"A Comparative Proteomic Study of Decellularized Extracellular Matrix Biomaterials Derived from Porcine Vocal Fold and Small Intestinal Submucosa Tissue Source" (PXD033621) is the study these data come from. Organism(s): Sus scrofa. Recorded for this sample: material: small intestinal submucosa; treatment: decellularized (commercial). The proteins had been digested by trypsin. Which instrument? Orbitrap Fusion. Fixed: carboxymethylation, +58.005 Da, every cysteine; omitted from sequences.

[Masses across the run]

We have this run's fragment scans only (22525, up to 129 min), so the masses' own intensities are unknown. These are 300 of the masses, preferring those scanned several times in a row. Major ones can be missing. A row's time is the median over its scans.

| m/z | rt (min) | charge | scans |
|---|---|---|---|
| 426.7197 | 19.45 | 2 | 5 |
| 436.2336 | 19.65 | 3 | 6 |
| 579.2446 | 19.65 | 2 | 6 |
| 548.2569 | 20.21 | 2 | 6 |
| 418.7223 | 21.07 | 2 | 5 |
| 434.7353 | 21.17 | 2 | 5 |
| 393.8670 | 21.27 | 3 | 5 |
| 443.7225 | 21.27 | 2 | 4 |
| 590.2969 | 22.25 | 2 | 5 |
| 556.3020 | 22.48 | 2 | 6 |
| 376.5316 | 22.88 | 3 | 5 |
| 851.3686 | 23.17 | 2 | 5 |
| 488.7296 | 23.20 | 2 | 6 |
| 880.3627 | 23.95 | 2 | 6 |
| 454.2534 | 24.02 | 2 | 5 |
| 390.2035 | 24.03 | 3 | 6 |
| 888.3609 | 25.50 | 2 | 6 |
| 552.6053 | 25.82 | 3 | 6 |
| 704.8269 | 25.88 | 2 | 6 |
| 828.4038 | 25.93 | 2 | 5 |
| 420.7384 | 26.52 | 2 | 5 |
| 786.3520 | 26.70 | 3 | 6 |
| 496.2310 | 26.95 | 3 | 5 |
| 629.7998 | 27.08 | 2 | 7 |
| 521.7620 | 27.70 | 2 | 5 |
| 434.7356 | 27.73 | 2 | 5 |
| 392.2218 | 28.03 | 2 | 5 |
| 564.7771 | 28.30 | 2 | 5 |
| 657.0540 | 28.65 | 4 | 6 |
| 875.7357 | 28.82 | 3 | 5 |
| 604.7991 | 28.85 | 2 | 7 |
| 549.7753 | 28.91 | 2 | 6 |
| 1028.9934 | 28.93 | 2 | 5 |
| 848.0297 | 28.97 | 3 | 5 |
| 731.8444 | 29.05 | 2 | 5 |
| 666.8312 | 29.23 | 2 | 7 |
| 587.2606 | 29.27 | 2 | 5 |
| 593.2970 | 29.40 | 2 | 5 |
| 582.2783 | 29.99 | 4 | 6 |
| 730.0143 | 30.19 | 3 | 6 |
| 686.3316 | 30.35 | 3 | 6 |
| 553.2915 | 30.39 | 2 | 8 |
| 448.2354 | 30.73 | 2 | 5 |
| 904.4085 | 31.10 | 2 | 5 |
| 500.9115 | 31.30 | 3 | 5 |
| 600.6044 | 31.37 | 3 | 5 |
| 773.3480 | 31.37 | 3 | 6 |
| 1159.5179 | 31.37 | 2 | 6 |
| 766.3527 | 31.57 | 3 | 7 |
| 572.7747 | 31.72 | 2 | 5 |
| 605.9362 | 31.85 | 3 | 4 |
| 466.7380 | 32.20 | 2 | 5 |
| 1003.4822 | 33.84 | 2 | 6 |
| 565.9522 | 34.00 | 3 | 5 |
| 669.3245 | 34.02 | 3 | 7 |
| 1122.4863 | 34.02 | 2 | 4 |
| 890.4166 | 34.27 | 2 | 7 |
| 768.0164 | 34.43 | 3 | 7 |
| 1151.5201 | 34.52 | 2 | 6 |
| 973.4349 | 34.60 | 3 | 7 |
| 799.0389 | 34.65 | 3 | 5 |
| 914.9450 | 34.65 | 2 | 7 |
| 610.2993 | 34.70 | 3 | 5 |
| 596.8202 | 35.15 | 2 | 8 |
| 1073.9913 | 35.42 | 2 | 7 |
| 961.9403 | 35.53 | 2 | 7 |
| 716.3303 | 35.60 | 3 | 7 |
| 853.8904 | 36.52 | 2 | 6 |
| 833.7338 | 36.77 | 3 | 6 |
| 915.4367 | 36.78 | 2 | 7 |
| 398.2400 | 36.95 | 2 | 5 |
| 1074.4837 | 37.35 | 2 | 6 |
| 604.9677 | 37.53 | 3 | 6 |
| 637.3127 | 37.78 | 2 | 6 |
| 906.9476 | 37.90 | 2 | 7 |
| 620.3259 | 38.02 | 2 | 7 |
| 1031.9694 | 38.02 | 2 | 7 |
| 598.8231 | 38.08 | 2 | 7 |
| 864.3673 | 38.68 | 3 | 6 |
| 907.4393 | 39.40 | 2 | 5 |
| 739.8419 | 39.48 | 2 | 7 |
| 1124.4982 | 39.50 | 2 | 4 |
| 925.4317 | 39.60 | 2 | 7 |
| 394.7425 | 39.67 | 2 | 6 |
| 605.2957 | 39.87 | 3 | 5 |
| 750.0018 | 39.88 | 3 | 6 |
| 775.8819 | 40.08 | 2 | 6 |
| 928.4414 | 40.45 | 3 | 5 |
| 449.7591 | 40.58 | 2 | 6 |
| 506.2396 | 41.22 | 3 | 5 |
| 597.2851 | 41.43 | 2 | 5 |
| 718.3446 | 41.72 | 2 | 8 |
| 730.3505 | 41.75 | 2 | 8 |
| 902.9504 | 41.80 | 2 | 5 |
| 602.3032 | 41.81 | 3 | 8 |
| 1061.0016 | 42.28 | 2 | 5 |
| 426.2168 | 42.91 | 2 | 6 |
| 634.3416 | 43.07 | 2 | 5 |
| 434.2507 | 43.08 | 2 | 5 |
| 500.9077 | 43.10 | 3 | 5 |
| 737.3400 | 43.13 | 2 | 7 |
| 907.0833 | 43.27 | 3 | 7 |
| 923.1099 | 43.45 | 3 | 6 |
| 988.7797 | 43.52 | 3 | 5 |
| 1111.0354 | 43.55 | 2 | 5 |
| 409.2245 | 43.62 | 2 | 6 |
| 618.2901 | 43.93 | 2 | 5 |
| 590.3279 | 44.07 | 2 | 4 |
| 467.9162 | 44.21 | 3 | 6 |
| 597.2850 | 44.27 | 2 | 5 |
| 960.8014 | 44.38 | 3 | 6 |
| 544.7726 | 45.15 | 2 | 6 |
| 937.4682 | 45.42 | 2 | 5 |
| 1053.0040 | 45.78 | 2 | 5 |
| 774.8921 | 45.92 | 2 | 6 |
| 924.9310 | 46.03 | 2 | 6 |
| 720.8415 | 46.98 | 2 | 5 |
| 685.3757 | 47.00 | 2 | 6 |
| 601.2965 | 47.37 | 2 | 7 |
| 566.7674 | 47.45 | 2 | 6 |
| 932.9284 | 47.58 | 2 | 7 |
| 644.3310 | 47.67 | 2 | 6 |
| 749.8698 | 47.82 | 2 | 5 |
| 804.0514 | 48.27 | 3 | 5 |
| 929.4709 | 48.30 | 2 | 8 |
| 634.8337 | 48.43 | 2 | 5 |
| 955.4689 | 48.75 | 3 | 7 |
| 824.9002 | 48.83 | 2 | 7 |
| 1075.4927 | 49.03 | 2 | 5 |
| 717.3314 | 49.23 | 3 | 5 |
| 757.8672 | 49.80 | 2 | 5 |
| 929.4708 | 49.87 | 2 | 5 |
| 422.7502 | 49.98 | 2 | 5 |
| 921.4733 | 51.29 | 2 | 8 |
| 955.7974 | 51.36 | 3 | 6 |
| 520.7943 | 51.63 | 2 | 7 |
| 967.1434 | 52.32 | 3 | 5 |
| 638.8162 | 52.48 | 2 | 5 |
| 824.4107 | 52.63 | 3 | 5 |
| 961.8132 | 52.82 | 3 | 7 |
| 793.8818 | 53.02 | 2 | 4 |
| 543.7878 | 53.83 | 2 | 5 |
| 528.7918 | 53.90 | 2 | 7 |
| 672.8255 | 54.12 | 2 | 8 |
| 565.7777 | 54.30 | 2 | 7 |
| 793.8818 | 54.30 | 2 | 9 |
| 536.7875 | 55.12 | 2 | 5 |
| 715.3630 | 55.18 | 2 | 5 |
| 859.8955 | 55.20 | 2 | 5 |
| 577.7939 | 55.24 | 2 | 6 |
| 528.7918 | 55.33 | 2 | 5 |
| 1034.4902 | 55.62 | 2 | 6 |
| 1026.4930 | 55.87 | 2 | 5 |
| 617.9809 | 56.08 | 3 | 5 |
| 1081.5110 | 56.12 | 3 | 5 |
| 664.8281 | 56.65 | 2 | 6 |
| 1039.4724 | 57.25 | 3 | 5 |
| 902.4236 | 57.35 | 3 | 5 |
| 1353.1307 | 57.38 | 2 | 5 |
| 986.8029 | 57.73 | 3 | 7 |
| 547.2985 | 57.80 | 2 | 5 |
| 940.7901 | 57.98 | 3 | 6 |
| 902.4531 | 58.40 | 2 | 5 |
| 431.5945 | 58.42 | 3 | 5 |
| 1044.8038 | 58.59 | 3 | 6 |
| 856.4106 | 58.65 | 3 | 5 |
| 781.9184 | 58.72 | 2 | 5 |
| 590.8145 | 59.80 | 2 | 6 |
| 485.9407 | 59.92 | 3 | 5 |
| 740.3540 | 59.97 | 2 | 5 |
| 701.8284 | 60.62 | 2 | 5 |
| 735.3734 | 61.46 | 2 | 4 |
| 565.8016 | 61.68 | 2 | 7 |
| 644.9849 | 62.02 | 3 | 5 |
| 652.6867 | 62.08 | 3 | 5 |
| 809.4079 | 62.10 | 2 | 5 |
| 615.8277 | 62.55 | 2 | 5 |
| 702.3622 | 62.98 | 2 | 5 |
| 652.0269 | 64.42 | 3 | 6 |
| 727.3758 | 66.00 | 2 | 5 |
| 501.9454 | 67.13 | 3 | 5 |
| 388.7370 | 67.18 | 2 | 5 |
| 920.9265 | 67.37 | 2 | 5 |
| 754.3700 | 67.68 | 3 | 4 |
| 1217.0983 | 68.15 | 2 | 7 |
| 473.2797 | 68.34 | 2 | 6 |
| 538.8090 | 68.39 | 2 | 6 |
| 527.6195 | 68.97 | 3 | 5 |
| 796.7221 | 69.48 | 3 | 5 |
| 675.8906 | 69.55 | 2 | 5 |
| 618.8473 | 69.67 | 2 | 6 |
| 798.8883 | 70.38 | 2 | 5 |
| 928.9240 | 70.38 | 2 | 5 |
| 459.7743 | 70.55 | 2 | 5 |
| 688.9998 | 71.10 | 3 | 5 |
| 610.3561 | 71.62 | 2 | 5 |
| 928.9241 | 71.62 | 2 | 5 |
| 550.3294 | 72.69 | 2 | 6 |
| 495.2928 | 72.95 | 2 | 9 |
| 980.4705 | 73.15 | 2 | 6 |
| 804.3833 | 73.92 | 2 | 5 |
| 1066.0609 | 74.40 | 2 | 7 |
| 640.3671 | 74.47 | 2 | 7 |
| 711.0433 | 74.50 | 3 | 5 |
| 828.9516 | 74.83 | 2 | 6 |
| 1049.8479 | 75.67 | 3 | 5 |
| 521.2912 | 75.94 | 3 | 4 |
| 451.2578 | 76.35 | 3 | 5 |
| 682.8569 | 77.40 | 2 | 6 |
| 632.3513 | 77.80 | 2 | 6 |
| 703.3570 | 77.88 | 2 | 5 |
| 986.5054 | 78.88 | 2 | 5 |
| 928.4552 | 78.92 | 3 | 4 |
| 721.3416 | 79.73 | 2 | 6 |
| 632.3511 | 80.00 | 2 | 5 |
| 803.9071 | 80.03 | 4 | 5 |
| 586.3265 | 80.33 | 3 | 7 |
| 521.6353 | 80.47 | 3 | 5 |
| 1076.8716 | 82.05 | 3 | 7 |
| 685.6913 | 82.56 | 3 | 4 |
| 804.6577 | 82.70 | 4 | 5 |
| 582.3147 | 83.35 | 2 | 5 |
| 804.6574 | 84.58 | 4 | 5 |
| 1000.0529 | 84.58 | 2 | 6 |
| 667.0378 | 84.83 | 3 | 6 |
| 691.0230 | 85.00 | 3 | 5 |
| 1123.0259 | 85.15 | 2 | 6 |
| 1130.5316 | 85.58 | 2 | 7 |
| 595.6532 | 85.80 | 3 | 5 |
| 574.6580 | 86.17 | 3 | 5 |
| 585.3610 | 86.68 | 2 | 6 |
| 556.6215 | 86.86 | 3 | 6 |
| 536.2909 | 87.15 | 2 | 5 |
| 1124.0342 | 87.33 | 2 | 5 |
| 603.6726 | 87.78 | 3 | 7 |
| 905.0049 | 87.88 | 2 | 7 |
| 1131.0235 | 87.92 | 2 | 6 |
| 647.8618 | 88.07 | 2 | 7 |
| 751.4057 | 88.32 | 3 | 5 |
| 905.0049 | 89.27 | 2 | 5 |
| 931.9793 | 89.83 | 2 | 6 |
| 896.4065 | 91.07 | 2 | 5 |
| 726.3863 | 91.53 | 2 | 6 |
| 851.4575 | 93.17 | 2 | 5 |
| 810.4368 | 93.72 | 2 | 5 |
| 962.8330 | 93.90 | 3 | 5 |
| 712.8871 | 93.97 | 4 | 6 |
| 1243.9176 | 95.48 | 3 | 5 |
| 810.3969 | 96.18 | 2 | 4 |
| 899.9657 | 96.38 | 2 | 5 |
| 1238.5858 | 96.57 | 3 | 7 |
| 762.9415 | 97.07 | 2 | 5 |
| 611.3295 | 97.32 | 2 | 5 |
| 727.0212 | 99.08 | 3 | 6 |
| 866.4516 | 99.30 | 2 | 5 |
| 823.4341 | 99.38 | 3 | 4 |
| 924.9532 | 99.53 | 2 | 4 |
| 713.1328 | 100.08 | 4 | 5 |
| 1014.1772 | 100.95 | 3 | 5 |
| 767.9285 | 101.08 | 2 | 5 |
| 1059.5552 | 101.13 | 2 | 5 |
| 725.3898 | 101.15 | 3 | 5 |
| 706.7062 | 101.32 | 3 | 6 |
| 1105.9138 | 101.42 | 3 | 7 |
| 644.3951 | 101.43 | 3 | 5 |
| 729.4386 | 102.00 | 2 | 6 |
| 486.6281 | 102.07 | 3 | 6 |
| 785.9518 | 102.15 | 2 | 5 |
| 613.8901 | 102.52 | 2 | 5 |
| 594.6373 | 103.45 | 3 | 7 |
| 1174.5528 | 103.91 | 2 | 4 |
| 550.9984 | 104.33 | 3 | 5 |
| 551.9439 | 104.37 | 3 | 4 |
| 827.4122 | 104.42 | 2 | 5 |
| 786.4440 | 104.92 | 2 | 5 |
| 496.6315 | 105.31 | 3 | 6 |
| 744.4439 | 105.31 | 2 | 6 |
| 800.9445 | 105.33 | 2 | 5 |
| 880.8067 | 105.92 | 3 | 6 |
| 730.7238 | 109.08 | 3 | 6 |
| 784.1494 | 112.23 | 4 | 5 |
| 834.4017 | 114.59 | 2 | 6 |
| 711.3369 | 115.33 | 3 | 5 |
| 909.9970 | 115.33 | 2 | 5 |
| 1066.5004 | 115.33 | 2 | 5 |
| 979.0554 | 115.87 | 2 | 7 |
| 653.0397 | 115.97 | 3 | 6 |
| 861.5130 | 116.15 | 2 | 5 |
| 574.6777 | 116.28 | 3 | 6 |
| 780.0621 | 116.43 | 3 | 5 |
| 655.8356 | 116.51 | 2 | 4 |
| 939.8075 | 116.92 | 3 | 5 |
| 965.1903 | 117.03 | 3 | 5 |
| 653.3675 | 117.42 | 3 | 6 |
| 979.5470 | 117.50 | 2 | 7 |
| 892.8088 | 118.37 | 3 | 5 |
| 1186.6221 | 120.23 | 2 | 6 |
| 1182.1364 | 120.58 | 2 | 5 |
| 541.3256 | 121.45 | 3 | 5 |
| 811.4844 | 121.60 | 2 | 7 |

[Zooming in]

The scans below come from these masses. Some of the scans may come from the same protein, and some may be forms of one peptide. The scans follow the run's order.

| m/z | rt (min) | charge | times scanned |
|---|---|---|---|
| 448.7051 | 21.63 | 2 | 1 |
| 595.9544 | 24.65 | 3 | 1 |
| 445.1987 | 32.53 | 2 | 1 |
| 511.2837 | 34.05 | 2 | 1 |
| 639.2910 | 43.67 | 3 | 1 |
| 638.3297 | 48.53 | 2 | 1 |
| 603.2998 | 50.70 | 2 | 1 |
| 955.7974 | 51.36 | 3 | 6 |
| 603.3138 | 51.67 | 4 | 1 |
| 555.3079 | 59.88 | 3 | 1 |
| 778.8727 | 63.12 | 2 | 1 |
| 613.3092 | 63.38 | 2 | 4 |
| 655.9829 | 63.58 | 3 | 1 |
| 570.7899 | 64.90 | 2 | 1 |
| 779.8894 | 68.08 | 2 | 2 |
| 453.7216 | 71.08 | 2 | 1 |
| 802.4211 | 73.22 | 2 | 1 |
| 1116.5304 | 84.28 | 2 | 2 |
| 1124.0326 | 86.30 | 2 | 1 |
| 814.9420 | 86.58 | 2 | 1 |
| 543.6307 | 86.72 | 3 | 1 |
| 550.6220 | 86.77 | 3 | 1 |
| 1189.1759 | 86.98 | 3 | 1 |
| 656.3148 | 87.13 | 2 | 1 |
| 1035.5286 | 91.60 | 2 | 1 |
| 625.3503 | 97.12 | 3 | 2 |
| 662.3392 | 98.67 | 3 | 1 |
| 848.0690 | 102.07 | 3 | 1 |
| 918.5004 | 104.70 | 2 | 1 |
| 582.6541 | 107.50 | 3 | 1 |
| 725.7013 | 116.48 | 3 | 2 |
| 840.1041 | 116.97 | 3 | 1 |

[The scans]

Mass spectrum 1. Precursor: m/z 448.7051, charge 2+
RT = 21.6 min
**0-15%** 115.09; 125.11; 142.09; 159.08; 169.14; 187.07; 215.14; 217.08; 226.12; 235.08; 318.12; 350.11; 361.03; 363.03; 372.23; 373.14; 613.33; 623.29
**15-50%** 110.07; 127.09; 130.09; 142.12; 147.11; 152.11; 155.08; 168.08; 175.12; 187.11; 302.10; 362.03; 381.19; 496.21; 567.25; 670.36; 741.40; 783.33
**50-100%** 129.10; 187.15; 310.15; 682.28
Proposed peptide: LTDADAM[Dioxidation]K, 90%
Source protein: ATP synthase F(1) complex subunit alpha, mitochondrial (ATP5F1A, P80021)
Fragment matches: 147.11 y(1)+; 310.15 y(2)+; 381.19 y(3)+; 496.21 y(4)+; 567.25 y(5)+; 682.28 y(6)+; 783.33 y(7)+; 215.14 b(2)+; 129.10 y(1)-H2O+; 130.09 y(1)-NH3+; 187.15 a(2)+; 159.08 DA-CO internal; 187.07 DA internal; 217.08 TD internal; 235.08 AM[Dioxidation] internal; 302.10 DAD internal; 350.11 DAM[Dioxidation] internal; 373.14 DADA internal

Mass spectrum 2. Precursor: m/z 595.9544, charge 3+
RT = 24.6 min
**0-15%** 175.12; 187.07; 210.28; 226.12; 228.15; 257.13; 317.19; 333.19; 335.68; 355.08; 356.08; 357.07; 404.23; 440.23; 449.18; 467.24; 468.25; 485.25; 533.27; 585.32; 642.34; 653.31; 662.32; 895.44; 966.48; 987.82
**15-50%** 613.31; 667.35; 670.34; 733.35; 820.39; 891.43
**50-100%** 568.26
Proposed peptide: RAEQQGPQASAEEAGTR, 99%
Source protein: PALM2-AKAP2 fusion (PALM2AKAP2, A0A8D0S1X6)
Fragment matches: 175.12 y(1)+; 333.19 y(3)+; 404.23 y(4)+; 533.27 y(5)+; 662.32 y(6)+; 733.35 y(7)+; 820.39 y(8)+; 891.43 y(9)+; 228.15 b(2)+; 485.25 b(4)+; 613.31 b(5)+; 670.34 b(6)+; 895.44 b(8)+; 966.48 b(9)+; 467.24 b(4)-H2O+; 653.31 b(6)-NH3+; 642.34 a(6)+; 226.12 PQ internal; 257.13 QQ internal

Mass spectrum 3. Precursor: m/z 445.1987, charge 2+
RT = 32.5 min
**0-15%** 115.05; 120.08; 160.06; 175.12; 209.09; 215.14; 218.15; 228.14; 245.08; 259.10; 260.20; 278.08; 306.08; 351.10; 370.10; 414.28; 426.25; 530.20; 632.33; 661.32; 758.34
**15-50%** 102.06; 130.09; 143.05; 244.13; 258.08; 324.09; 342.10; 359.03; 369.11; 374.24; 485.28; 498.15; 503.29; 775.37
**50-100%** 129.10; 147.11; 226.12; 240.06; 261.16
Proposed peptide: [Formyl]-NDEELNK, 80%
Source protein: Histone H2A (A0A4X1SJ18), if the peptide is right
Fragment matches: 147.11 y(1)+; 261.16 y(2)+; 374.24 y(3)+; 503.29 y(4)+; 632.33 y(5)+; 143.05 b(1)+; 258.08 b(2)+; 129.10 y(1)-H2O+; 130.09 y(1)-NH3+; 244.13 y(2)-NH3+; 485.28 y(4)-H2O+; 240.06 b(2)-H2O+; 369.11 b(3)-H2O+; 370.10 b(3)-NH3+; 498.15 b(4)-H2O+; 115.05 a(1)+; 228.14 LN internal; 245.08 DE internal; 259.10 EE internal; 102.06 immonium E

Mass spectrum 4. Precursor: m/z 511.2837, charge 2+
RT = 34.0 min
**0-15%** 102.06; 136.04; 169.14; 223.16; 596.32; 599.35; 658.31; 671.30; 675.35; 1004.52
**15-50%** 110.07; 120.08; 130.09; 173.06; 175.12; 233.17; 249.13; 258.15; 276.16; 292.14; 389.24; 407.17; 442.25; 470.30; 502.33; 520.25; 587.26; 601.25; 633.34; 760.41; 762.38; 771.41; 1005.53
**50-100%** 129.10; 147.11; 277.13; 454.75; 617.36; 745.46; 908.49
Proposed peptide: IM[Dioxidation]KDILEK, 90%
Source protein: Heat shock protein HSP 90-alpha (HSP90AA1, O02705)
Fragment matches: 147.11 y(1)+; 276.16 y(2)+; 389.24 y(3)+; 502.33 y(4)+; 617.36 y(5)+; 745.46 y(6)+; 908.49 y(7)+; 454.75 y(7)++; 277.13 b(2)+; 520.25 b(4)+; 633.34 b(5)+; 129.10 y(1)-H2O+; 130.09 y(1)-NH3+; 258.15 y(2)-H2O+; 599.35 y(5)-H2O+; 249.13 a(2)+; 292.14 M[Dioxidation]K internal; 407.17 M[Dioxidation]KD internal; 470.30 KDIL internal; 102.06 immonium E

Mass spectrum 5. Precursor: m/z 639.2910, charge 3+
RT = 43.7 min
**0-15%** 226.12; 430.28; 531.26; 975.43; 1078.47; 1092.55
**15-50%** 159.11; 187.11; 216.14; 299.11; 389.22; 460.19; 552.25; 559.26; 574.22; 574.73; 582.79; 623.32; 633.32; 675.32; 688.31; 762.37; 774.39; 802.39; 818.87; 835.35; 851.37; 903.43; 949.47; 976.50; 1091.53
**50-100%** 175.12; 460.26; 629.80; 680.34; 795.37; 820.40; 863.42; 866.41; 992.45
Proposed peptide: SKPGAAM[Dioxidation]VEM[Oxidation]ADGYAVDR, 85%
Source protein: Heterogeneous nuclear ribonucleoprotein L (HNRNPL, A0A4X1T2K0)
Fragment matches: 175.12 y(1)+; 389.22 y(3)+; 460.26 y(4)+; 623.32 y(5)+; 680.34 y(6)+; 795.37 y(7)+; 866.41 y(8)+; 216.14 b(2)+; 675.32 b(7)+; 774.39 b(8)+; 903.43 b(9)+; 552.25 b(11)-H2O++; 226.12 PGA internal; 460.19 PGAAM[Dioxidation] internal; 559.26 PGAAM[Dioxidation]V internal

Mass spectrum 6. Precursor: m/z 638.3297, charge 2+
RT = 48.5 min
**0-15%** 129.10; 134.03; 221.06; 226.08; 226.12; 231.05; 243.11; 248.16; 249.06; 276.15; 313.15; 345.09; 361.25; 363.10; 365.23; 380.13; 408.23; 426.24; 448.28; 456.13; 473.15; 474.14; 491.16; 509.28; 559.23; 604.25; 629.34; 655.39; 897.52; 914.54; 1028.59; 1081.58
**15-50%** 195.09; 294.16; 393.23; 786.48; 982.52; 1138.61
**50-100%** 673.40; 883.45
Proposed peptide: HGVVPLATYM[Dioxidation]R, 40%
Source protein: Large ribosomal subunit protein eL21 (RPL21, P49666), if the peptide is right
Fragment matches: 883.45 y(7)+; 982.52 y(8)+; 1081.58 y(9)+; 1138.61 y(10)+; 195.09 b(2)+; 294.16 b(3)+; 393.23 b(4)+; 276.15 b(3)-H2O+; 365.23 a(4)+; 629.34 precursor-H2O++

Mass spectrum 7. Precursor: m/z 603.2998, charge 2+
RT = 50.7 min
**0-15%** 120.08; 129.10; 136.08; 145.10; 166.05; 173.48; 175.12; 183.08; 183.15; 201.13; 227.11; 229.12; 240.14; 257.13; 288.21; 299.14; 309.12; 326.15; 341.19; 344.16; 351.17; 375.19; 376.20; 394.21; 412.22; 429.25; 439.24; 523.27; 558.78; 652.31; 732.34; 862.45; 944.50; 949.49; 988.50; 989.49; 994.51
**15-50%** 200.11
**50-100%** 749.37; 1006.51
Proposed peptide: AQGSLPEFSNR, 99%
Source protein: Inter-alpha-trypsin inhibitor heavy chain H1 (ITIH1, Q29052)
Fragment matches: 175.12 y(1)+; 376.20 y(3)+; 523.27 y(4)+; 652.31 y(5)+; 749.37 y(6)+; 375.19 y(6)++; 862.45 y(7)+; 949.49 y(8)+; 1006.51 y(9)+; 200.11 b(2)+; 257.13 b(3)+; 344.16 b(4)+; 732.34 y(6)-NH3+; 988.50 y(9)-H2O+; 989.49 y(9)-NH3+; 558.78 y(10)-H2O++; 183.08 b(2)-NH3+; 326.15 b(4)-H2O+; 439.24 b(5)-H2O+; 201.13 SL internal; 227.11 PE internal; 120.08 immonium F

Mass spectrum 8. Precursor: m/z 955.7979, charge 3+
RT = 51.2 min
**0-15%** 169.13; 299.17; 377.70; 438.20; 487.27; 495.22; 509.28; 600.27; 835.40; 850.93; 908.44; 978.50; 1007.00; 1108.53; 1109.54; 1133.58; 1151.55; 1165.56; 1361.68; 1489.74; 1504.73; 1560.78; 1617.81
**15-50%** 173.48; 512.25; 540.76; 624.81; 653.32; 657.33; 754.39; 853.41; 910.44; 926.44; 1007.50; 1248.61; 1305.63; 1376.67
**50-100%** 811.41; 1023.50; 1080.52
Proposed peptide: none found

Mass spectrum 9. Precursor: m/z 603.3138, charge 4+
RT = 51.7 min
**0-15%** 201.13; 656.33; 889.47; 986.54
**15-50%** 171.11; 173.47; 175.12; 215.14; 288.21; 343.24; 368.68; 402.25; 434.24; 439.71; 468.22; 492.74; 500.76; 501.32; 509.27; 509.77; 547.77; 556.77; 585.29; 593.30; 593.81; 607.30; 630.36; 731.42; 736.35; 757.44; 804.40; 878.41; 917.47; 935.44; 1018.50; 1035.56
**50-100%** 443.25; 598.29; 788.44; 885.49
Proposed peptide: RGAQADHFTQTPLTPGTEVQVR with an M+1 precursor, 99%
Source protein: Alanyl-tRNA editing protein Aarsd1 (A0A8D1DVW3)
Fragment matches: 175.12 y(1)+; 402.25 y(3)+; 501.32 y(4)+; 630.36 y(5)+; 731.42 y(6)+; 788.44 y(7)+; 885.49 y(8)+; 443.25 y(8)++; 986.54 y(9)+; 736.35 b(7)+; 368.68 b(7)++; 492.74 b(9)++; 556.77 b(10)++; 607.30 b(11)++; 434.24 y(8)-H2O++; 547.77 b(10)-H2O++; 598.29 b(11)-H2O++; 215.14 LT internal

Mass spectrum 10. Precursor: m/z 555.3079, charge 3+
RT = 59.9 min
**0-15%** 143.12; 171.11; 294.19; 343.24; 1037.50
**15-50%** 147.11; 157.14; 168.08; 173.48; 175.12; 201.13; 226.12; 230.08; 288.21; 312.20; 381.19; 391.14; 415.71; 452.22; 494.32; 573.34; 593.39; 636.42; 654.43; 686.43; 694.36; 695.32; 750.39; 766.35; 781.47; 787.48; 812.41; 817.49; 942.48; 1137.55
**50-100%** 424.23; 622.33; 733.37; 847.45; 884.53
Proposed peptide: KLTPITYPQGLAM[Dioxidation]AK, 90%
Source protein: small monomeric GTPase (RAC1, A0A8W4FI56)
Fragment matches: 147.11 y(1)+; 381.19 y(3)+; 452.22 y(4)+; 622.33 y(6)+; 750.39 y(7)+; 847.45 y(8)+; 424.23 y(8)++; 343.24 b(3)+; 654.43 b(6)+; 817.49 b(7)+; 201.13 y(2)-NH3+; 733.37 y(7)-NH3+; 415.71 y(8)-NH3++; 636.42 b(6)-H2O+; 143.12 GL-CO internal; 171.11 GL internal; 226.12 PQ internal; 294.19 LTP-H2O internal; 312.20 LTP internal

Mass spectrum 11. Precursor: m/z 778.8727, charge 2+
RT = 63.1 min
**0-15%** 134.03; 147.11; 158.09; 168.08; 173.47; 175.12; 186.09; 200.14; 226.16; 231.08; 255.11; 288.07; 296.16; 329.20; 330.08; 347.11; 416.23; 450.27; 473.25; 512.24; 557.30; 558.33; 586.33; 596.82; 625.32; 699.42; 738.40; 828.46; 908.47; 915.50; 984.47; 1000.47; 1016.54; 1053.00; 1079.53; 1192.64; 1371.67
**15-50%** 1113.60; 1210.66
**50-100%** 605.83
Proposed peptide: NACPPTSELLGSPGR, 99%
Source protein: Glutathione peroxidase (A0A8D1MGB1)
Fragment matches: 175.12 y(1)+; 329.20 y(3)+; 416.23 y(4)+; 473.25 y(5)+; 586.33 y(6)+; 699.42 y(7)+; 828.46 y(8)+; 915.50 y(9)+; 1016.54 y(10)+; 1113.60 y(11)+; 557.30 y(11)++; 1210.66 y(12)+; 605.83 y(12)++; 1371.67 y(13)+; 186.09 b(2)+; 347.11 b(3)+; 1192.64 y(12)-H2O+; 596.82 y(12)-H2O++; 168.08 b(2)-H2O+; 330.08 b(3)-NH3+; 158.09 a(2)+; 296.16 PPT internal; 512.24 PPTSE internal; 625.32 PPTSEL internal

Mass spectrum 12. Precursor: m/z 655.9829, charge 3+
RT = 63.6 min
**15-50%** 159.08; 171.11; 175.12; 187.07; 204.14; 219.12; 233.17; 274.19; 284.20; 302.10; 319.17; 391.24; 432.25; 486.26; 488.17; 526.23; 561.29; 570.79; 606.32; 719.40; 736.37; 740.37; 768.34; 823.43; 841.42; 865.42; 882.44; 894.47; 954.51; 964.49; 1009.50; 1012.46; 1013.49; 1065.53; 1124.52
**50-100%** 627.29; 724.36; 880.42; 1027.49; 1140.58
Proposed peptide: VHSENNSPFLTITSM[Dioxidation]TR, 85%
Source protein: Dolichyl-diphosphooligosaccharide--protein glycosyltransferase subunit 1 (RPN1, Q9GMB0)
Fragment matches: 175.12 y(1)+; 526.23 y(4)+; 627.29 y(5)+; 740.37 y(6)+; 841.42 y(7)+; 954.51 y(8)+; 865.42 y(15)++; 768.34 b(7)+; 1012.46 b(9)+

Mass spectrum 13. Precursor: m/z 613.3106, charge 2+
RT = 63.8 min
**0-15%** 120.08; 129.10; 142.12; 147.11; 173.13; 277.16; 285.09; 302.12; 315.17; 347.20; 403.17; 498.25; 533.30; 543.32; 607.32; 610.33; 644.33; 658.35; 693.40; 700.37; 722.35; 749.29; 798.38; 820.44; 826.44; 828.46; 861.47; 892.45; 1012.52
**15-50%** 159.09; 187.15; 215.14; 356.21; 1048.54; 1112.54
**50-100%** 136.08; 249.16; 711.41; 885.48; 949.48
Proposed peptide: IYGGLDM[Oxidation]LAEK, 99%
Source protein: Acidic leucine-rich nuclear phosphoprotein 32 family member (A0A8D0T8X4)
Fragment matches: 147.11 y(1)+; 347.20 y(3)+; 607.32 y(5)+; 722.35 y(6)+; 892.45 y(8)+; 949.48 y(9)+; 1112.54 y(10)+; 277.16 b(2)+; 129.10 y(1)-H2O+; 543.32 y(5)-CH4SO+; 658.35 y(6)-CH4SO+; 828.46 y(8)-CH4SO+; 885.48 y(9)-CH4SO+; 1048.54 y(10)-CH4SO+; 249.16 a(2)+; 136.08 immonium Y

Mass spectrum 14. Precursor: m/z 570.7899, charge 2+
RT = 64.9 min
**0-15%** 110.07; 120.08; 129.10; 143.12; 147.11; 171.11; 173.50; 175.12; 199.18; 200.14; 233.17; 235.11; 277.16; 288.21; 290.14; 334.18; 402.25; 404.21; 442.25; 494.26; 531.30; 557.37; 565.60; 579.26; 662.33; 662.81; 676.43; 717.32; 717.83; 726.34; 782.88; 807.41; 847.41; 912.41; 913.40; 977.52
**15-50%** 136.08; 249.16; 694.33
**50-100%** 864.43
Proposed peptide: YLGLM[Dioxidation]ENLR, 90%
Source protein: Unconventional myosin-Ic (MYO1C, A0A8D0UZV8)
Fragment matches: 175.12 y(1)+; 288.21 y(2)+; 402.25 y(3)+; 531.30 y(4)+; 694.33 y(5)+; 807.41 y(6)+; 404.21 y(6)++; 864.43 y(7)+; 977.52 y(8)+; 277.16 b(2)+; 334.18 b(3)+; 847.41 y(7)-NH3+; 249.16 a(2)+; 143.12 LG-CO internal; 171.11 LG internal; 136.08 immonium Y

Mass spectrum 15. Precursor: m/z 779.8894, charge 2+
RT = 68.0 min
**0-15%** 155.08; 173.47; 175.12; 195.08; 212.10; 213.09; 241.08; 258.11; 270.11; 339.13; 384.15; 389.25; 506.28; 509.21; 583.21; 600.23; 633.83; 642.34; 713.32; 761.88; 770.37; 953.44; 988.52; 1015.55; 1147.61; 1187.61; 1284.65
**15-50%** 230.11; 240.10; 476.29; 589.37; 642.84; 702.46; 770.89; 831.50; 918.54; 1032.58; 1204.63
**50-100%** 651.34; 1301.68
Proposed peptide: QEPGDNSEILSTLR, 99%
Source protein: Glutathione peroxidase (A0A8D1MGB1)
Fragment matches: 175.12 y(1)+; 389.25 y(3)+; 476.29 y(4)+; 589.37 y(5)+; 702.46 y(6)+; 831.50 y(7)+; 918.54 y(8)+; 1032.58 y(9)+; 1147.61 y(10)+; 1204.63 y(11)+; 1301.68 y(12)+; 651.34 y(12)++; 258.11 b(2)+; 1015.55 y(9)-NH3+; 1187.61 y(11)-NH3+; 1284.65 y(12)-NH3+; 642.34 y(12)-H2O++; 642.84 y(12)-NH3++; 240.10 b(2)-H2O+; 241.08 b(2)-NH3+; 509.21 b(5)-H2O+; 230.11 a(2)+; 770.89 precursor-H2O++; 155.08 PG internal; 270.11 PGD internal; 384.15 PGDN internal; 600.23 PGDNSE internal

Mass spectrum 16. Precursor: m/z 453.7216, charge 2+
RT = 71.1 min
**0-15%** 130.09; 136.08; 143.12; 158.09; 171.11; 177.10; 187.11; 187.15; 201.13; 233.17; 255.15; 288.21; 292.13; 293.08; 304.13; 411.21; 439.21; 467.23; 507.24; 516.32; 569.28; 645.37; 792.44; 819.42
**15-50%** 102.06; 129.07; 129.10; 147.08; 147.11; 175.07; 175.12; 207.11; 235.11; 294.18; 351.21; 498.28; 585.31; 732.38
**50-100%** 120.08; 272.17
Proposed peptide: SSFSFGFK, 99%
Source protein: Complement component C8 beta chain (C8B, A0A287AT36)
Fragment matches: 147.11 y(1)+; 294.18 y(2)+; 351.21 y(3)+; 498.28 y(4)+; 585.31 y(5)+; 732.38 y(6)+; 819.42 y(7)+; 175.07 b(2)+; 129.10 y(1)-H2O+; 130.09 y(1)-NH3+; 304.13 b(3)-H2O+; 147.08 a(2)+; 207.11 SF-CO internal; 235.11 SF internal; 292.13 SFG internal; 439.21 FSFG internal; 120.08 immonium F

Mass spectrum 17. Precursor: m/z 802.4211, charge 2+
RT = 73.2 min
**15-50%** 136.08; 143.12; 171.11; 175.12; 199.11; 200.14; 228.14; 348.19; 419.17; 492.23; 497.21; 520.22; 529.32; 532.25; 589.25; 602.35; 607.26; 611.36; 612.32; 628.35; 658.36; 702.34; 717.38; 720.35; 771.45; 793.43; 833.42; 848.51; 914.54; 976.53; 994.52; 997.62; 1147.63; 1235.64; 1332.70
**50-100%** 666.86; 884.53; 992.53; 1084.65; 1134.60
Proposed peptide: GLTPTGM[Dioxidation]LPSGVLSGGK, 40%
Source protein: Serine/threonine-protein phosphatase (PPP3CA, A0A8D0PCZ9), if the peptide is right
Fragment matches: 348.19 y(4)+; 914.54 y(10)+; 1134.60 y(12)+; 1235.64 y(13)+; 1332.70 y(14)+; 666.86 y(14)++; 717.38 y(15)++; 171.11 b(2)+; 143.12 a(2)+; 793.43 precursor-H2O++; 419.17 PTGM[Dioxidation] internal; 532.25 PTGM[Dioxidation]L internal

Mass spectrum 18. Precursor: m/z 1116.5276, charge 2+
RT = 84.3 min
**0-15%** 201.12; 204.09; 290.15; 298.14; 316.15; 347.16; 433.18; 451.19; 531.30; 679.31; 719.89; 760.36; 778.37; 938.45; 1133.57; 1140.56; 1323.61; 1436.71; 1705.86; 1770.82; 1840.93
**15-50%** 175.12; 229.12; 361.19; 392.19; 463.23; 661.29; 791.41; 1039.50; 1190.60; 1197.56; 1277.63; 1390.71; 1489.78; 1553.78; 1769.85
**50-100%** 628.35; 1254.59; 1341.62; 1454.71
Proposed peptide: DLYAN[Deamidated]TVLSGGTTM[Oxidation]YPGIADR, 95%
Source protein: Actin, cytoplasmic 1 (ACTB, Q6QAQ1)
Fragment matches: 175.12 y(1)+; 290.15 y(2)+; 361.19 y(3)+; 531.30 y(5)+; 628.35 y(6)+; 791.41 y(7)+; 938.45 y(8)+; 1039.50 y(9)+; 1140.56 y(10)+; 1197.56 y(11)+; 1254.59 y(12)+; 1341.62 y(13)+; 1454.71 y(14)+; 1553.78 y(15)+; 1769.85 y(17)+; 1840.93 y(18)+; 229.12 b(2)+; 392.19 b(3)+; 463.23 b(4)+; 679.31 b(6)+; 778.37 b(7)+; 1133.57 y(11)-CH4SO+; 1190.60 y(12)-CH4SO+; 1277.63 y(13)-CH4SO+; 1323.61 y(13)-H2O+; 1390.71 y(14)-CH4SO+; 1436.71 y(14)-H2O+; 1489.78 y(15)-CH4SO+; 1705.86 y(17)-CH4SO+; 661.29 b(6)-H2O+; 760.36 b(7)-H2O+; 201.12 a(2)+; 298.14 N[Deamidated]TV-H2O internal; 316.15 N[Deamidated]TV internal; 451.19 YAN[Deamidated]T internal

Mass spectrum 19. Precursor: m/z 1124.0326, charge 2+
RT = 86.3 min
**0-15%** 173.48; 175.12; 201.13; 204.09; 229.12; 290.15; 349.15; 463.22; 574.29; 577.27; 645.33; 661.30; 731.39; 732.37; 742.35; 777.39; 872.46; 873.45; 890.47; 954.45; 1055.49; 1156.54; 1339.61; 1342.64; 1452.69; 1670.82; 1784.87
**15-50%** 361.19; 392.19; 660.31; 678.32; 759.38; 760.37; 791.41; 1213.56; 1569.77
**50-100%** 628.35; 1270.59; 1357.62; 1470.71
Relative to scan 18, the neutral mass is about 15.01 Da heavier. Shared peaks include scan 18's b(2)+, b(3)+, b(4)+, y(1)+, y(2)+, y(3)+, y(6)+ and y(7)+. Moved by the same mass: scan 18's y(17)+ to 1784.87.
Proposed peptide: DLYANTVLSGGTTM[Dioxidation]YPGIADR, 90%
Source protein: Actin, cytoplasmic 1 (ACTB, Q6QAQ1)
Fragment matches: 175.12 y(1)+; 290.15 y(2)+; 361.19 y(3)+; 628.35 y(6)+; 791.41 y(7)+; 954.45 y(8)+; 1055.49 y(9)+; 1156.54 y(10)+; 1213.56 y(11)+; 1270.59 y(12)+; 1357.62 y(13)+; 1470.71 y(14)+; 1569.77 y(15)+; 1670.82 y(16)+; 1784.87 y(17)+; 229.12 b(2)+; 392.19 b(3)+; 463.22 b(4)+; 577.27 b(5)+; 678.32 b(6)+; 777.39 b(7)+; 890.47 b(8)+; 1339.61 y(13)-H2O+; 1452.69 y(14)-H2O+; 660.31 b(6)-H2O+; 759.38 b(7)-H2O+; 760.37 b(7)-NH3+; 872.46 b(8)-H2O+; 873.45 b(8)-NH3+; 201.13 a(2)+; 349.15 YAN internal

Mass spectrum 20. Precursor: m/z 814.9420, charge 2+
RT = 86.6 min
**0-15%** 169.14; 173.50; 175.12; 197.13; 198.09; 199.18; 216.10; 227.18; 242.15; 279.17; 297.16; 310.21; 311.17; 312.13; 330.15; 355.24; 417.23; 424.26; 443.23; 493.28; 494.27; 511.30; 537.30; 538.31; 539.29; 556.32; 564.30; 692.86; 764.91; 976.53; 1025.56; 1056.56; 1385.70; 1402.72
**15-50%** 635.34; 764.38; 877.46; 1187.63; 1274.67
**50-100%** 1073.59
Proposed peptide: LLQSNPVLEAFGNAR, 99%
Source protein: Unconventional myosin-Ic (MYO1C, A0A8D0UZV8)
Fragment matches: 175.12 y(1)+; 417.23 y(4)+; 564.30 y(5)+; 635.34 y(6)+; 764.38 y(7)+; 877.46 y(8)+; 976.53 y(9)+; 1073.59 y(10)+; 537.30 y(10)++; 1187.63 y(11)+; 1274.67 y(12)+; 1402.72 y(13)+; 227.18 b(2)+; 355.24 b(3)+; 556.32 b(5)+; 1056.56 y(10)-NH3+; 1385.70 y(13)-NH3+; 692.86 y(13)-H2O++; 424.26 b(4)-H2O+; 538.31 b(5)-H2O+; 539.29 b(5)-NH3+; 199.18 a(2)+; 169.14 PV-CO internal; 197.13 PV internal; 198.09 QS-H2O internal; 216.10 QS internal; 242.15 LQ internal; 310.21 PVL internal; 311.17 NPV internal; 312.13 QSN-H2O internal; 330.15 QSN internal; 443.23 LQSN internal

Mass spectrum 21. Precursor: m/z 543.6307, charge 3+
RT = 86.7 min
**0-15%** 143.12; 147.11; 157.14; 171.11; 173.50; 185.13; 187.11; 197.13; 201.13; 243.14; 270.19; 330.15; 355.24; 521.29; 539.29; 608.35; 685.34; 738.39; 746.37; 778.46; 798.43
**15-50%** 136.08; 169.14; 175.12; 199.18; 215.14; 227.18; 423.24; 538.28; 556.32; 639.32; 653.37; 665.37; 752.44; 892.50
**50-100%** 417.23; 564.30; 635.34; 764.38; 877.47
The same neutral mass as scan 20, at another charge and at about the same time. Shared peaks include that scan's b(3)+, b(5)+, y(1)+, y(4)+, y(5)+, y(6)+, y(7)+ and y(8)+.
Proposed peptide: LLQSNPVLEAFGNAR, 99%
Source protein: Unconventional myosin-Ic (MYO1C, A0A8D0UZV8)
Fragment matches: 175.12 y(1)+; 417.23 y(4)+; 564.30 y(5)+; 635.34 y(6)+; 764.38 y(7)+; 877.47 y(8)+; 227.18 b(2)+; 355.24 b(3)+; 556.32 b(5)+; 653.37 b(6)+; 752.44 b(7)+; 746.37 y(7)-H2O+; 539.29 b(5)-NH3+; 199.18 a(2)+; 169.14 PV-CO internal; 197.13 PV internal; 215.14 LE-CO internal; 243.14 LE internal; 330.15 QSN internal

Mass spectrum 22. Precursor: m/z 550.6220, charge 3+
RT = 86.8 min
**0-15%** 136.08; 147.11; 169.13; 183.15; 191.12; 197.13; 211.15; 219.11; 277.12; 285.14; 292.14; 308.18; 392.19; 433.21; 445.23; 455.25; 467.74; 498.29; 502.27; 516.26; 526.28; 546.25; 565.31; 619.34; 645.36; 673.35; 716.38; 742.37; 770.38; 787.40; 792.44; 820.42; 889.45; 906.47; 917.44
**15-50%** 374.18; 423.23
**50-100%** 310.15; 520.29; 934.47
Proposed peptide: FAGLHFFNPVPLM[Dioxidation]K, 50%
Source protein: Hydroxyacyl-coenzyme A dehydrogenase, mitochondrial (HADH, P00348), if the peptide is right
Fragment matches: 147.11 y(1)+; 310.15 y(2)+; 423.23 y(3)+; 520.29 y(4)+; 716.38 y(12)++; 219.11 b(2)+; 526.28 b(5)+; 673.35 b(6)+; 820.42 b(7)+; 934.47 b(8)+; 467.74 b(8)++; 516.26 b(9)++; 292.14 y(2)-H2O+; 502.27 y(4)-H2O+; 917.44 b(8)-NH3+; 191.12 a(2)+; 498.29 a(5)+; 645.36 a(6)+; 906.47 a(8)+; 169.13 PV-CO internal; 183.15 PL-CO internal; 197.13 PV internal; 211.15 PL internal; 277.12 LM[Dioxidation] internal; 285.14 HF internal; 308.18 GLH internal; 374.18 PLM[Dioxidation] internal; 455.25 GLHF internal; 546.25 HFFN internal

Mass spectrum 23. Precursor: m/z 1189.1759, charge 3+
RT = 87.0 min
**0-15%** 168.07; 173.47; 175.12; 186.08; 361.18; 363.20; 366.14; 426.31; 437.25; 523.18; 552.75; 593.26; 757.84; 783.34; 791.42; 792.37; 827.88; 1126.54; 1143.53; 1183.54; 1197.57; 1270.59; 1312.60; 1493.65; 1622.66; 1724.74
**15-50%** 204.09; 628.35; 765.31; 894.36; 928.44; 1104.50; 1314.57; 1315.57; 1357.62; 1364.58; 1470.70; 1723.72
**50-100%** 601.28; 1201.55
Proposed peptide: LGLGIDEDDPTADDSSAAVTEEM[Dioxidation]PPLEGDDDTSR, 40%
Source protein: Heat shock protein HSP 90-alpha (HSP90AA1, O02705), if the peptide is right
Fragment matches: 175.12 y(1)+; 363.20 y(3)+; 593.26 y(5)+; 765.31 y(7)+; 894.36 y(8)+; 1104.50 y(10)+; 552.75 y(10)++; 1201.55 y(11)+; 601.28 y(11)++; 1364.58 y(12)+; 1493.65 y(13)+; 1622.66 y(14)+; 1723.72 y(15)+; 928.44 b(9)+; 1126.54 b(11)+; 1197.57 b(12)+; 1312.60 b(13)+; 1183.54 y(11)-H2O+; 437.25 PPLE internal; 523.18 TEEM[Dioxidation] internal

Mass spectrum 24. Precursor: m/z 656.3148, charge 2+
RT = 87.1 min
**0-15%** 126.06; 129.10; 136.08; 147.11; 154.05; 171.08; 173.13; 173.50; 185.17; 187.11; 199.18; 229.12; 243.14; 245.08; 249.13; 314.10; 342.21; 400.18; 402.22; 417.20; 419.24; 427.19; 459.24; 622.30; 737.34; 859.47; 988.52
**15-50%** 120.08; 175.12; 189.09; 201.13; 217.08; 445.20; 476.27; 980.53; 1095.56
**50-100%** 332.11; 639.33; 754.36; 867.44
Proposed peptide: SEDLLDYGPFR, 99%
Source protein: Dolichyl-diphosphooligosaccharide--protein glycosyltransferase subunit 1 (RPN1, Q9GMB0)
Fragment matches: 175.12 y(1)+; 419.24 y(3)+; 476.27 y(4)+; 639.33 y(5)+; 754.36 y(6)+; 867.44 y(7)+; 980.53 y(8)+; 1095.56 y(9)+; 217.08 b(2)+; 332.11 b(3)+; 445.20 b(4)+; 402.22 y(3)-NH3+; 459.24 y(4)-NH3+; 622.30 y(5)-NH3+; 737.34 y(6)-NH3+; 314.10 b(3)-H2O+; 427.19 b(4)-H2O+; 189.09 a(2)+; 417.20 a(4)+; 201.13 DL-CO internal; 229.12 DL internal; 245.08 ED internal; 342.21 DLL internal; 120.08 immonium F; 136.08 immonium Y

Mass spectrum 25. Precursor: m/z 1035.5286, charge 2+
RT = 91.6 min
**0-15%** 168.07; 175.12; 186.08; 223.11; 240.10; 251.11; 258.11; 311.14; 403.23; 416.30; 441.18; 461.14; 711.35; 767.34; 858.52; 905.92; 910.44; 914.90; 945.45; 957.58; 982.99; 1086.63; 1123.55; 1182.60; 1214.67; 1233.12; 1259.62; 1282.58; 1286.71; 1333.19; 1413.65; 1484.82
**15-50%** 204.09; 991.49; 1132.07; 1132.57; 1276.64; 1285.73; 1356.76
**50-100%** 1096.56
Proposed peptide: EQAADAQAAQEVTQLLVER, 99%
Source protein: AP-3 complex subunit delta-1 (AP3D1, A0A8D1QL62)
Fragment matches: 175.12 y(1)+; 403.23 y(3)+; 858.52 y(7)+; 957.58 y(8)+; 1086.63 y(9)+; 1214.67 y(10)+; 1285.73 y(11)+; 1356.76 y(12)+; 1484.82 y(13)+; 258.11 b(2)+; 240.10 b(2)-H2O+; 311.14 b(3)-H2O+; 767.34 b(8)-H2O+

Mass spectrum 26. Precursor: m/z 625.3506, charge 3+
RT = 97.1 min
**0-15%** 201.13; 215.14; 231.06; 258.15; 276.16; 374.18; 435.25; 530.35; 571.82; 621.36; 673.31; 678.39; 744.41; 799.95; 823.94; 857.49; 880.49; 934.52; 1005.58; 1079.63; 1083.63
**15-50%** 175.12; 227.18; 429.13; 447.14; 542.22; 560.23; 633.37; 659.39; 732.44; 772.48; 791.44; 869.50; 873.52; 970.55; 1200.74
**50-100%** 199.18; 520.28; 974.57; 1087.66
Proposed peptide: KFSLDSLITHVLPFEK, 90%
Source protein: alcohol dehydrogenase (ADH1C, A0A5G2QDU0)
Fragment matches: 276.16 y(2)+; 520.28 y(4)+; 633.37 y(5)+; 732.44 y(6)+; 869.50 y(7)+; 435.25 y(7)++; 970.55 y(8)+; 1083.63 y(9)+; 791.44 b(7)+; 1005.58 b(9)+; 571.82 b(10)++; 621.36 b(11)++; 799.95 b(14)++; 258.15 y(2)-H2O+; 374.18 PFE internal

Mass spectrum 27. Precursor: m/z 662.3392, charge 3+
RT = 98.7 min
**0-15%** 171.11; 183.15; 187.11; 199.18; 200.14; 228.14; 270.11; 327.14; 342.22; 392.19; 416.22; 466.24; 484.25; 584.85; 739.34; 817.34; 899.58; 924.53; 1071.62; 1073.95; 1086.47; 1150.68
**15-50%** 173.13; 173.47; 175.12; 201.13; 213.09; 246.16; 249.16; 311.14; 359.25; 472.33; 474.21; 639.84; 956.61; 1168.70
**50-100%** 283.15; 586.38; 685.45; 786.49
Proposed peptide: unknown

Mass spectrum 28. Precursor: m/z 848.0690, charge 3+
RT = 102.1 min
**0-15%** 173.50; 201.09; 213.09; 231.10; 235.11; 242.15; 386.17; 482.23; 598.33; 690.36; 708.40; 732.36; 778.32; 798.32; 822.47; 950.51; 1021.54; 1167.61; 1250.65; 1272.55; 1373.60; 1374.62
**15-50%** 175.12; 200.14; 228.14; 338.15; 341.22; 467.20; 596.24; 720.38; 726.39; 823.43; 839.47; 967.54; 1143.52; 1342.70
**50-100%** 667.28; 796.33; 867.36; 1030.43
Proposed peptide: unidentified

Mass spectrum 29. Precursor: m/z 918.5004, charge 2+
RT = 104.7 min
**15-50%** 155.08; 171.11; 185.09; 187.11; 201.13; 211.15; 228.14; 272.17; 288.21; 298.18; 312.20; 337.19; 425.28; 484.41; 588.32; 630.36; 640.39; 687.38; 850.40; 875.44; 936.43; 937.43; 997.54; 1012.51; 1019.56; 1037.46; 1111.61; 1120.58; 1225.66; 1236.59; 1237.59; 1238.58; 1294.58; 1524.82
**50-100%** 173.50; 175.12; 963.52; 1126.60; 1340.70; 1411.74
Proposed peptide: TPLIADVYYIVGGTTPR, 99%
Source protein: N-acylethanolamine-hydrolyzing acid amidase (NAAA, A0A5G2R6W7)
Fragment matches: 175.12 y(1)+; 272.17 y(2)+; 588.32 y(6)+; 687.38 y(7)+; 963.52 y(9)+; 1126.60 y(10)+; 1225.66 y(11)+; 1340.70 y(12)+; 1411.74 y(13)+; 1524.82 y(14)+; 312.20 b(3)+; 425.28 b(4)+; 171.11 a(2)+; 211.15 PL internal

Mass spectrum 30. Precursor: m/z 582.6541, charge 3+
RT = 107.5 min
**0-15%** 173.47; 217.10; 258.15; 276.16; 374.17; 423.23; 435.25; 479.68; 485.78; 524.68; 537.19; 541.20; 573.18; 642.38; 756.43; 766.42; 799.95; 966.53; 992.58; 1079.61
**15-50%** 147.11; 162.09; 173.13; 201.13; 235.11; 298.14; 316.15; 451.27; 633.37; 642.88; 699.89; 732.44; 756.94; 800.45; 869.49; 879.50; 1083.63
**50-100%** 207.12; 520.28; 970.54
Against scan 26, the neutral mass is about 128.09 Da lighter. Shared peaks include that scan's y(2)+, y(4)+, y(5)+, y(6)+, y(7)+, y(7)++, y(8)+ and y(9)+.
Proposed peptide: FSLDSLITHVLPFEK, 99%
Source protein: alcohol dehydrogenase (ADH1C, A0A5G2QDU0)
Fragment matches: 147.11 y(1)+; 276.16 y(2)+; 423.23 y(3)+; 520.28 y(4)+; 633.37 y(5)+; 732.44 y(6)+; 869.49 y(7)+; 435.25 y(7)++; 970.54 y(8)+; 485.78 y(8)++; 1083.63 y(9)+; 642.38 y(11)++; 699.89 y(12)++; 756.43 y(13)++; 799.95 y(14)++; 235.11 b(2)+; 258.15 y(2)-H2O+; 217.10 b(2)-H2O+; 207.12 a(2)+; 173.13 SL-CO internal; 201.13 SL internal; 298.14 SLD-H2O internal; 316.15 SLD internal; 374.17 PFE internal; 451.27 ITHV internal; 642.88 y(11)++ 13C; 756.94 y(13)++ 13C; 800.45 y(14)++ 13C

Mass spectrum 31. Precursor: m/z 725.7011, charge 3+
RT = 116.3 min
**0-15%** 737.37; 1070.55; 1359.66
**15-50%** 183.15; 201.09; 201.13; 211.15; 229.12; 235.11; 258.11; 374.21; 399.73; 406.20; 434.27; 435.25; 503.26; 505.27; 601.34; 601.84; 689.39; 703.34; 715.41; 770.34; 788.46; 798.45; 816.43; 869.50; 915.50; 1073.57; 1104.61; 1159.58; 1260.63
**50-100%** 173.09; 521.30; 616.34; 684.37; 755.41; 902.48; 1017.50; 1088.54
Proposed peptide: AEPLYELVTAADFAYSSTVK, 99%
Source protein: Complement component C8 beta chain (C8B, A0A287AT36)
Fragment matches: 434.27 y(4)+; 521.30 y(5)+; 684.37 y(6)+; 755.41 y(7)+; 902.48 y(8)+; 1017.50 y(9)+; 1088.54 y(10)+; 1159.58 y(11)+; 1260.63 y(12)+; 201.09 b(2)+; 703.34 b(6)+; 816.43 b(7)+; 915.50 b(8)+; 173.09 a(2)+; 183.15 PL-CO internal; 201.13 VT internal; 211.15 PL internal; 235.11 AY internal; 258.11 AAD internal; 374.21 PLY internal; 406.20 LYE internal; 503.26 EPLY internal; 616.34 PLYEL internal; 715.41 PLYELV internal

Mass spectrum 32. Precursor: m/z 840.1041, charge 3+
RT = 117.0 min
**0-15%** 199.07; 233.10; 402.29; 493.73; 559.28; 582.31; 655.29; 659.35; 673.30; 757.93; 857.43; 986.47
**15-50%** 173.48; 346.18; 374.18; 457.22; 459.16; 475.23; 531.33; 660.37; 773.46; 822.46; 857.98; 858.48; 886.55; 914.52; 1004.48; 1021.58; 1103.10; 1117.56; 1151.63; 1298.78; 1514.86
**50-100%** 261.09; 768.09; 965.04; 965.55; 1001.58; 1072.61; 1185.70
Proposed peptide: ESPM[Dioxidation]ITLAESELLADILEEVRK, 90%
Source protein: Trans-1,2-dihydrobenzene-1,2-diol dehydrogenase (DHDH, Q9TV69)
Fragment matches: 402.29 y(3)+; 531.33 y(4)+; 660.37 y(5)+; 773.46 y(6)+; 886.55 y(7)+; 1001.58 y(8)+; 1072.61 y(9)+; 1185.70 y(10)+; 1298.78 y(11)+; 1514.86 y(13)+; 757.93 y(13)++; 822.46 y(14)++; 857.98 y(15)++; 914.52 y(16)++; 965.04 y(17)++; 1021.58 y(18)++; 1103.10 y(19)++; 1151.63 y(20)++; 768.09 y(20)+++; 1004.48 b(9)+; 199.07 b(2)-H2O+; 459.16 b(4)-H2O+; 673.30 b(6)-H2O+; 986.47 b(9)-H2O+; 233.10 PM[Dioxidation]-CO internal; 261.09 PM[Dioxidation] internal; 374.18 PM[Dioxidation]I internal; 475.23 PM[Dioxidation]IT internal; 659.35 PM[Dioxidation]ITLA internal; 858.48 y(15)++ 13C; 965.55 y(17)++ 13C

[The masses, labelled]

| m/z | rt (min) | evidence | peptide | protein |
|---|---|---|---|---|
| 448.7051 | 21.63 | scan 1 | LTDADAM[Dioxidation]K | ATP5F1A |
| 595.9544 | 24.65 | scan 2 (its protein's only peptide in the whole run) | RAEQQGPQASAEEAGTR | PALM2AKAP2 (rests on one peptide) |
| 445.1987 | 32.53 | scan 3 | [Formyl]-NDEELNK (uncertain) | Histone H2A (A0A4X1SJ18), if the peptide is right |
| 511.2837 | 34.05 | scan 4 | IM[Dioxidation]KDILEK | HSP90AA1 |
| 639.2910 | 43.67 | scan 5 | SKPGAAM[Dioxidation]VEM[Oxidation]ADGYAVDR | HNRNPL |
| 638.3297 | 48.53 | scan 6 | HGVVPLATYM[Dioxidation]R (only a guess) | RPL21, if the peptide is right |
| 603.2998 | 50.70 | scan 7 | AQGSLPEFSNR | ITIH1 |
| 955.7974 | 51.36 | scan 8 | not assigned | - |
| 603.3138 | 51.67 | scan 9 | RGAQADHFTQTPLTPGTEVQVR with an M+1 precursor | Alanyl-tRNA editing protein Aarsd1 (A0A8D1DVW3) |
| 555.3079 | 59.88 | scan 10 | KLTPITYPQGLAM[Dioxidation]AK | RAC1 |
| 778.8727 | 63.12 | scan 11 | NACPPTSELLGSPGR | Glutathione peroxidase (A0A8D1MGB1) |
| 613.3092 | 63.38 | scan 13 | IYGGLDM[Oxidation]LAEK | Acidic leucine-rich nuclear phosphoprotein 32 family member (A0A8D0T8X4) |
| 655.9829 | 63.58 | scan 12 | VHSENNSPFLTITSM[Dioxidation]TR | RPN1 |
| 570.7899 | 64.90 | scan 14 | YLGLM[Dioxidation]ENLR | MYO1C |
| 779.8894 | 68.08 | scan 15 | QEPGDNSEILSTLR | Glutathione peroxidase (A0A8D1MGB1) |
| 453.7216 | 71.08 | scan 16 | SSFSFGFK | C8B |
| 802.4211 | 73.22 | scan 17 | GLTPTGM[Dioxidation]LPSGVLSGGK (only a guess) | PPP3CA, if the peptide is right |
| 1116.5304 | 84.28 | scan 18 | DLYAN[Deamidated]TVLSGGTTM[Oxidation]YPGIADR | ACTB |
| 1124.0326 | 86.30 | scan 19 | DLYANTVLSGGTTM[Dioxidation]YPGIADR | ACTB |
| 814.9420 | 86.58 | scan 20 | LLQSNPVLEAFGNAR | MYO1C |
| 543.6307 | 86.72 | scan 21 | LLQSNPVLEAFGNAR | MYO1C |
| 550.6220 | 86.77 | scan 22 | FAGLHFFNPVPLM[Dioxidation]K (uncertain) | HADH, if the peptide is right |
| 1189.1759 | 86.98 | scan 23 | LGLGIDEDDPTADDSSAAVTEEM[Dioxidation]PPLEGDDDTSR (only a guess) | HSP90AA1, if the peptide is right |
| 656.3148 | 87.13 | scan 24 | SEDLLDYGPFR | RPN1 |
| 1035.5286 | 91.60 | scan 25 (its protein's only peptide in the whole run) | EQAADAQAAQEVTQLLVER | AP3D1 (rests on one peptide) |
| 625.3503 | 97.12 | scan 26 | KFSLDSLITHVLPFEK | ADH1C |
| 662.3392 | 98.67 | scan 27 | not assigned | - |
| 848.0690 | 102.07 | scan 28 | not assigned | - |
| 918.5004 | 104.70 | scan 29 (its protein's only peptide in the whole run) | TPLIADVYYIVGGTTPR | NAAA (rests on one peptide) |
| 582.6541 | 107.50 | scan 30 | FSLDSLITHVLPFEK | ADH1C |
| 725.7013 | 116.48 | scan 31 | AEPLYELVTAADFAYSSTVK | C8B |
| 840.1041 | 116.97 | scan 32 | ESPM[Dioxidation]ITLAESELLADILEEVRK | DHDH |

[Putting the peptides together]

- Scans 11 and 15: 2 peptides of Glutathione peroxidase (A0A8D1MGB1). These scans cover residues 108-121 and 155-169 of its 227 residues.
- Scans 12 and 24: 2 peptides of Dolichyl-diphosphooligosaccharide--protein glycosyltransferase subunit 1 (RPN1, Q9GMB0). These scans cover residues 195-205 and 217-233 of its 608 residues.
- Scans 14, 20 and 21: 2 peptides of Unconventional myosin-Ic (MYO1C, A0A8D0UZV8). These scans cover residues 174-188 and 648-656 of its 1067 residues.
- Scans 16 and 31: 2 peptides of Complement component C8 beta chain (C8B, A0A287AT36). These scans cover residues 310-317 and 525-544 of its 648 residues.
- Scans 26 and 30: 2 peptides of alcohol dehydrogenase (ADH1C, A0A5G2QDU0). These scans cover residues 353-368 of its 388 residues.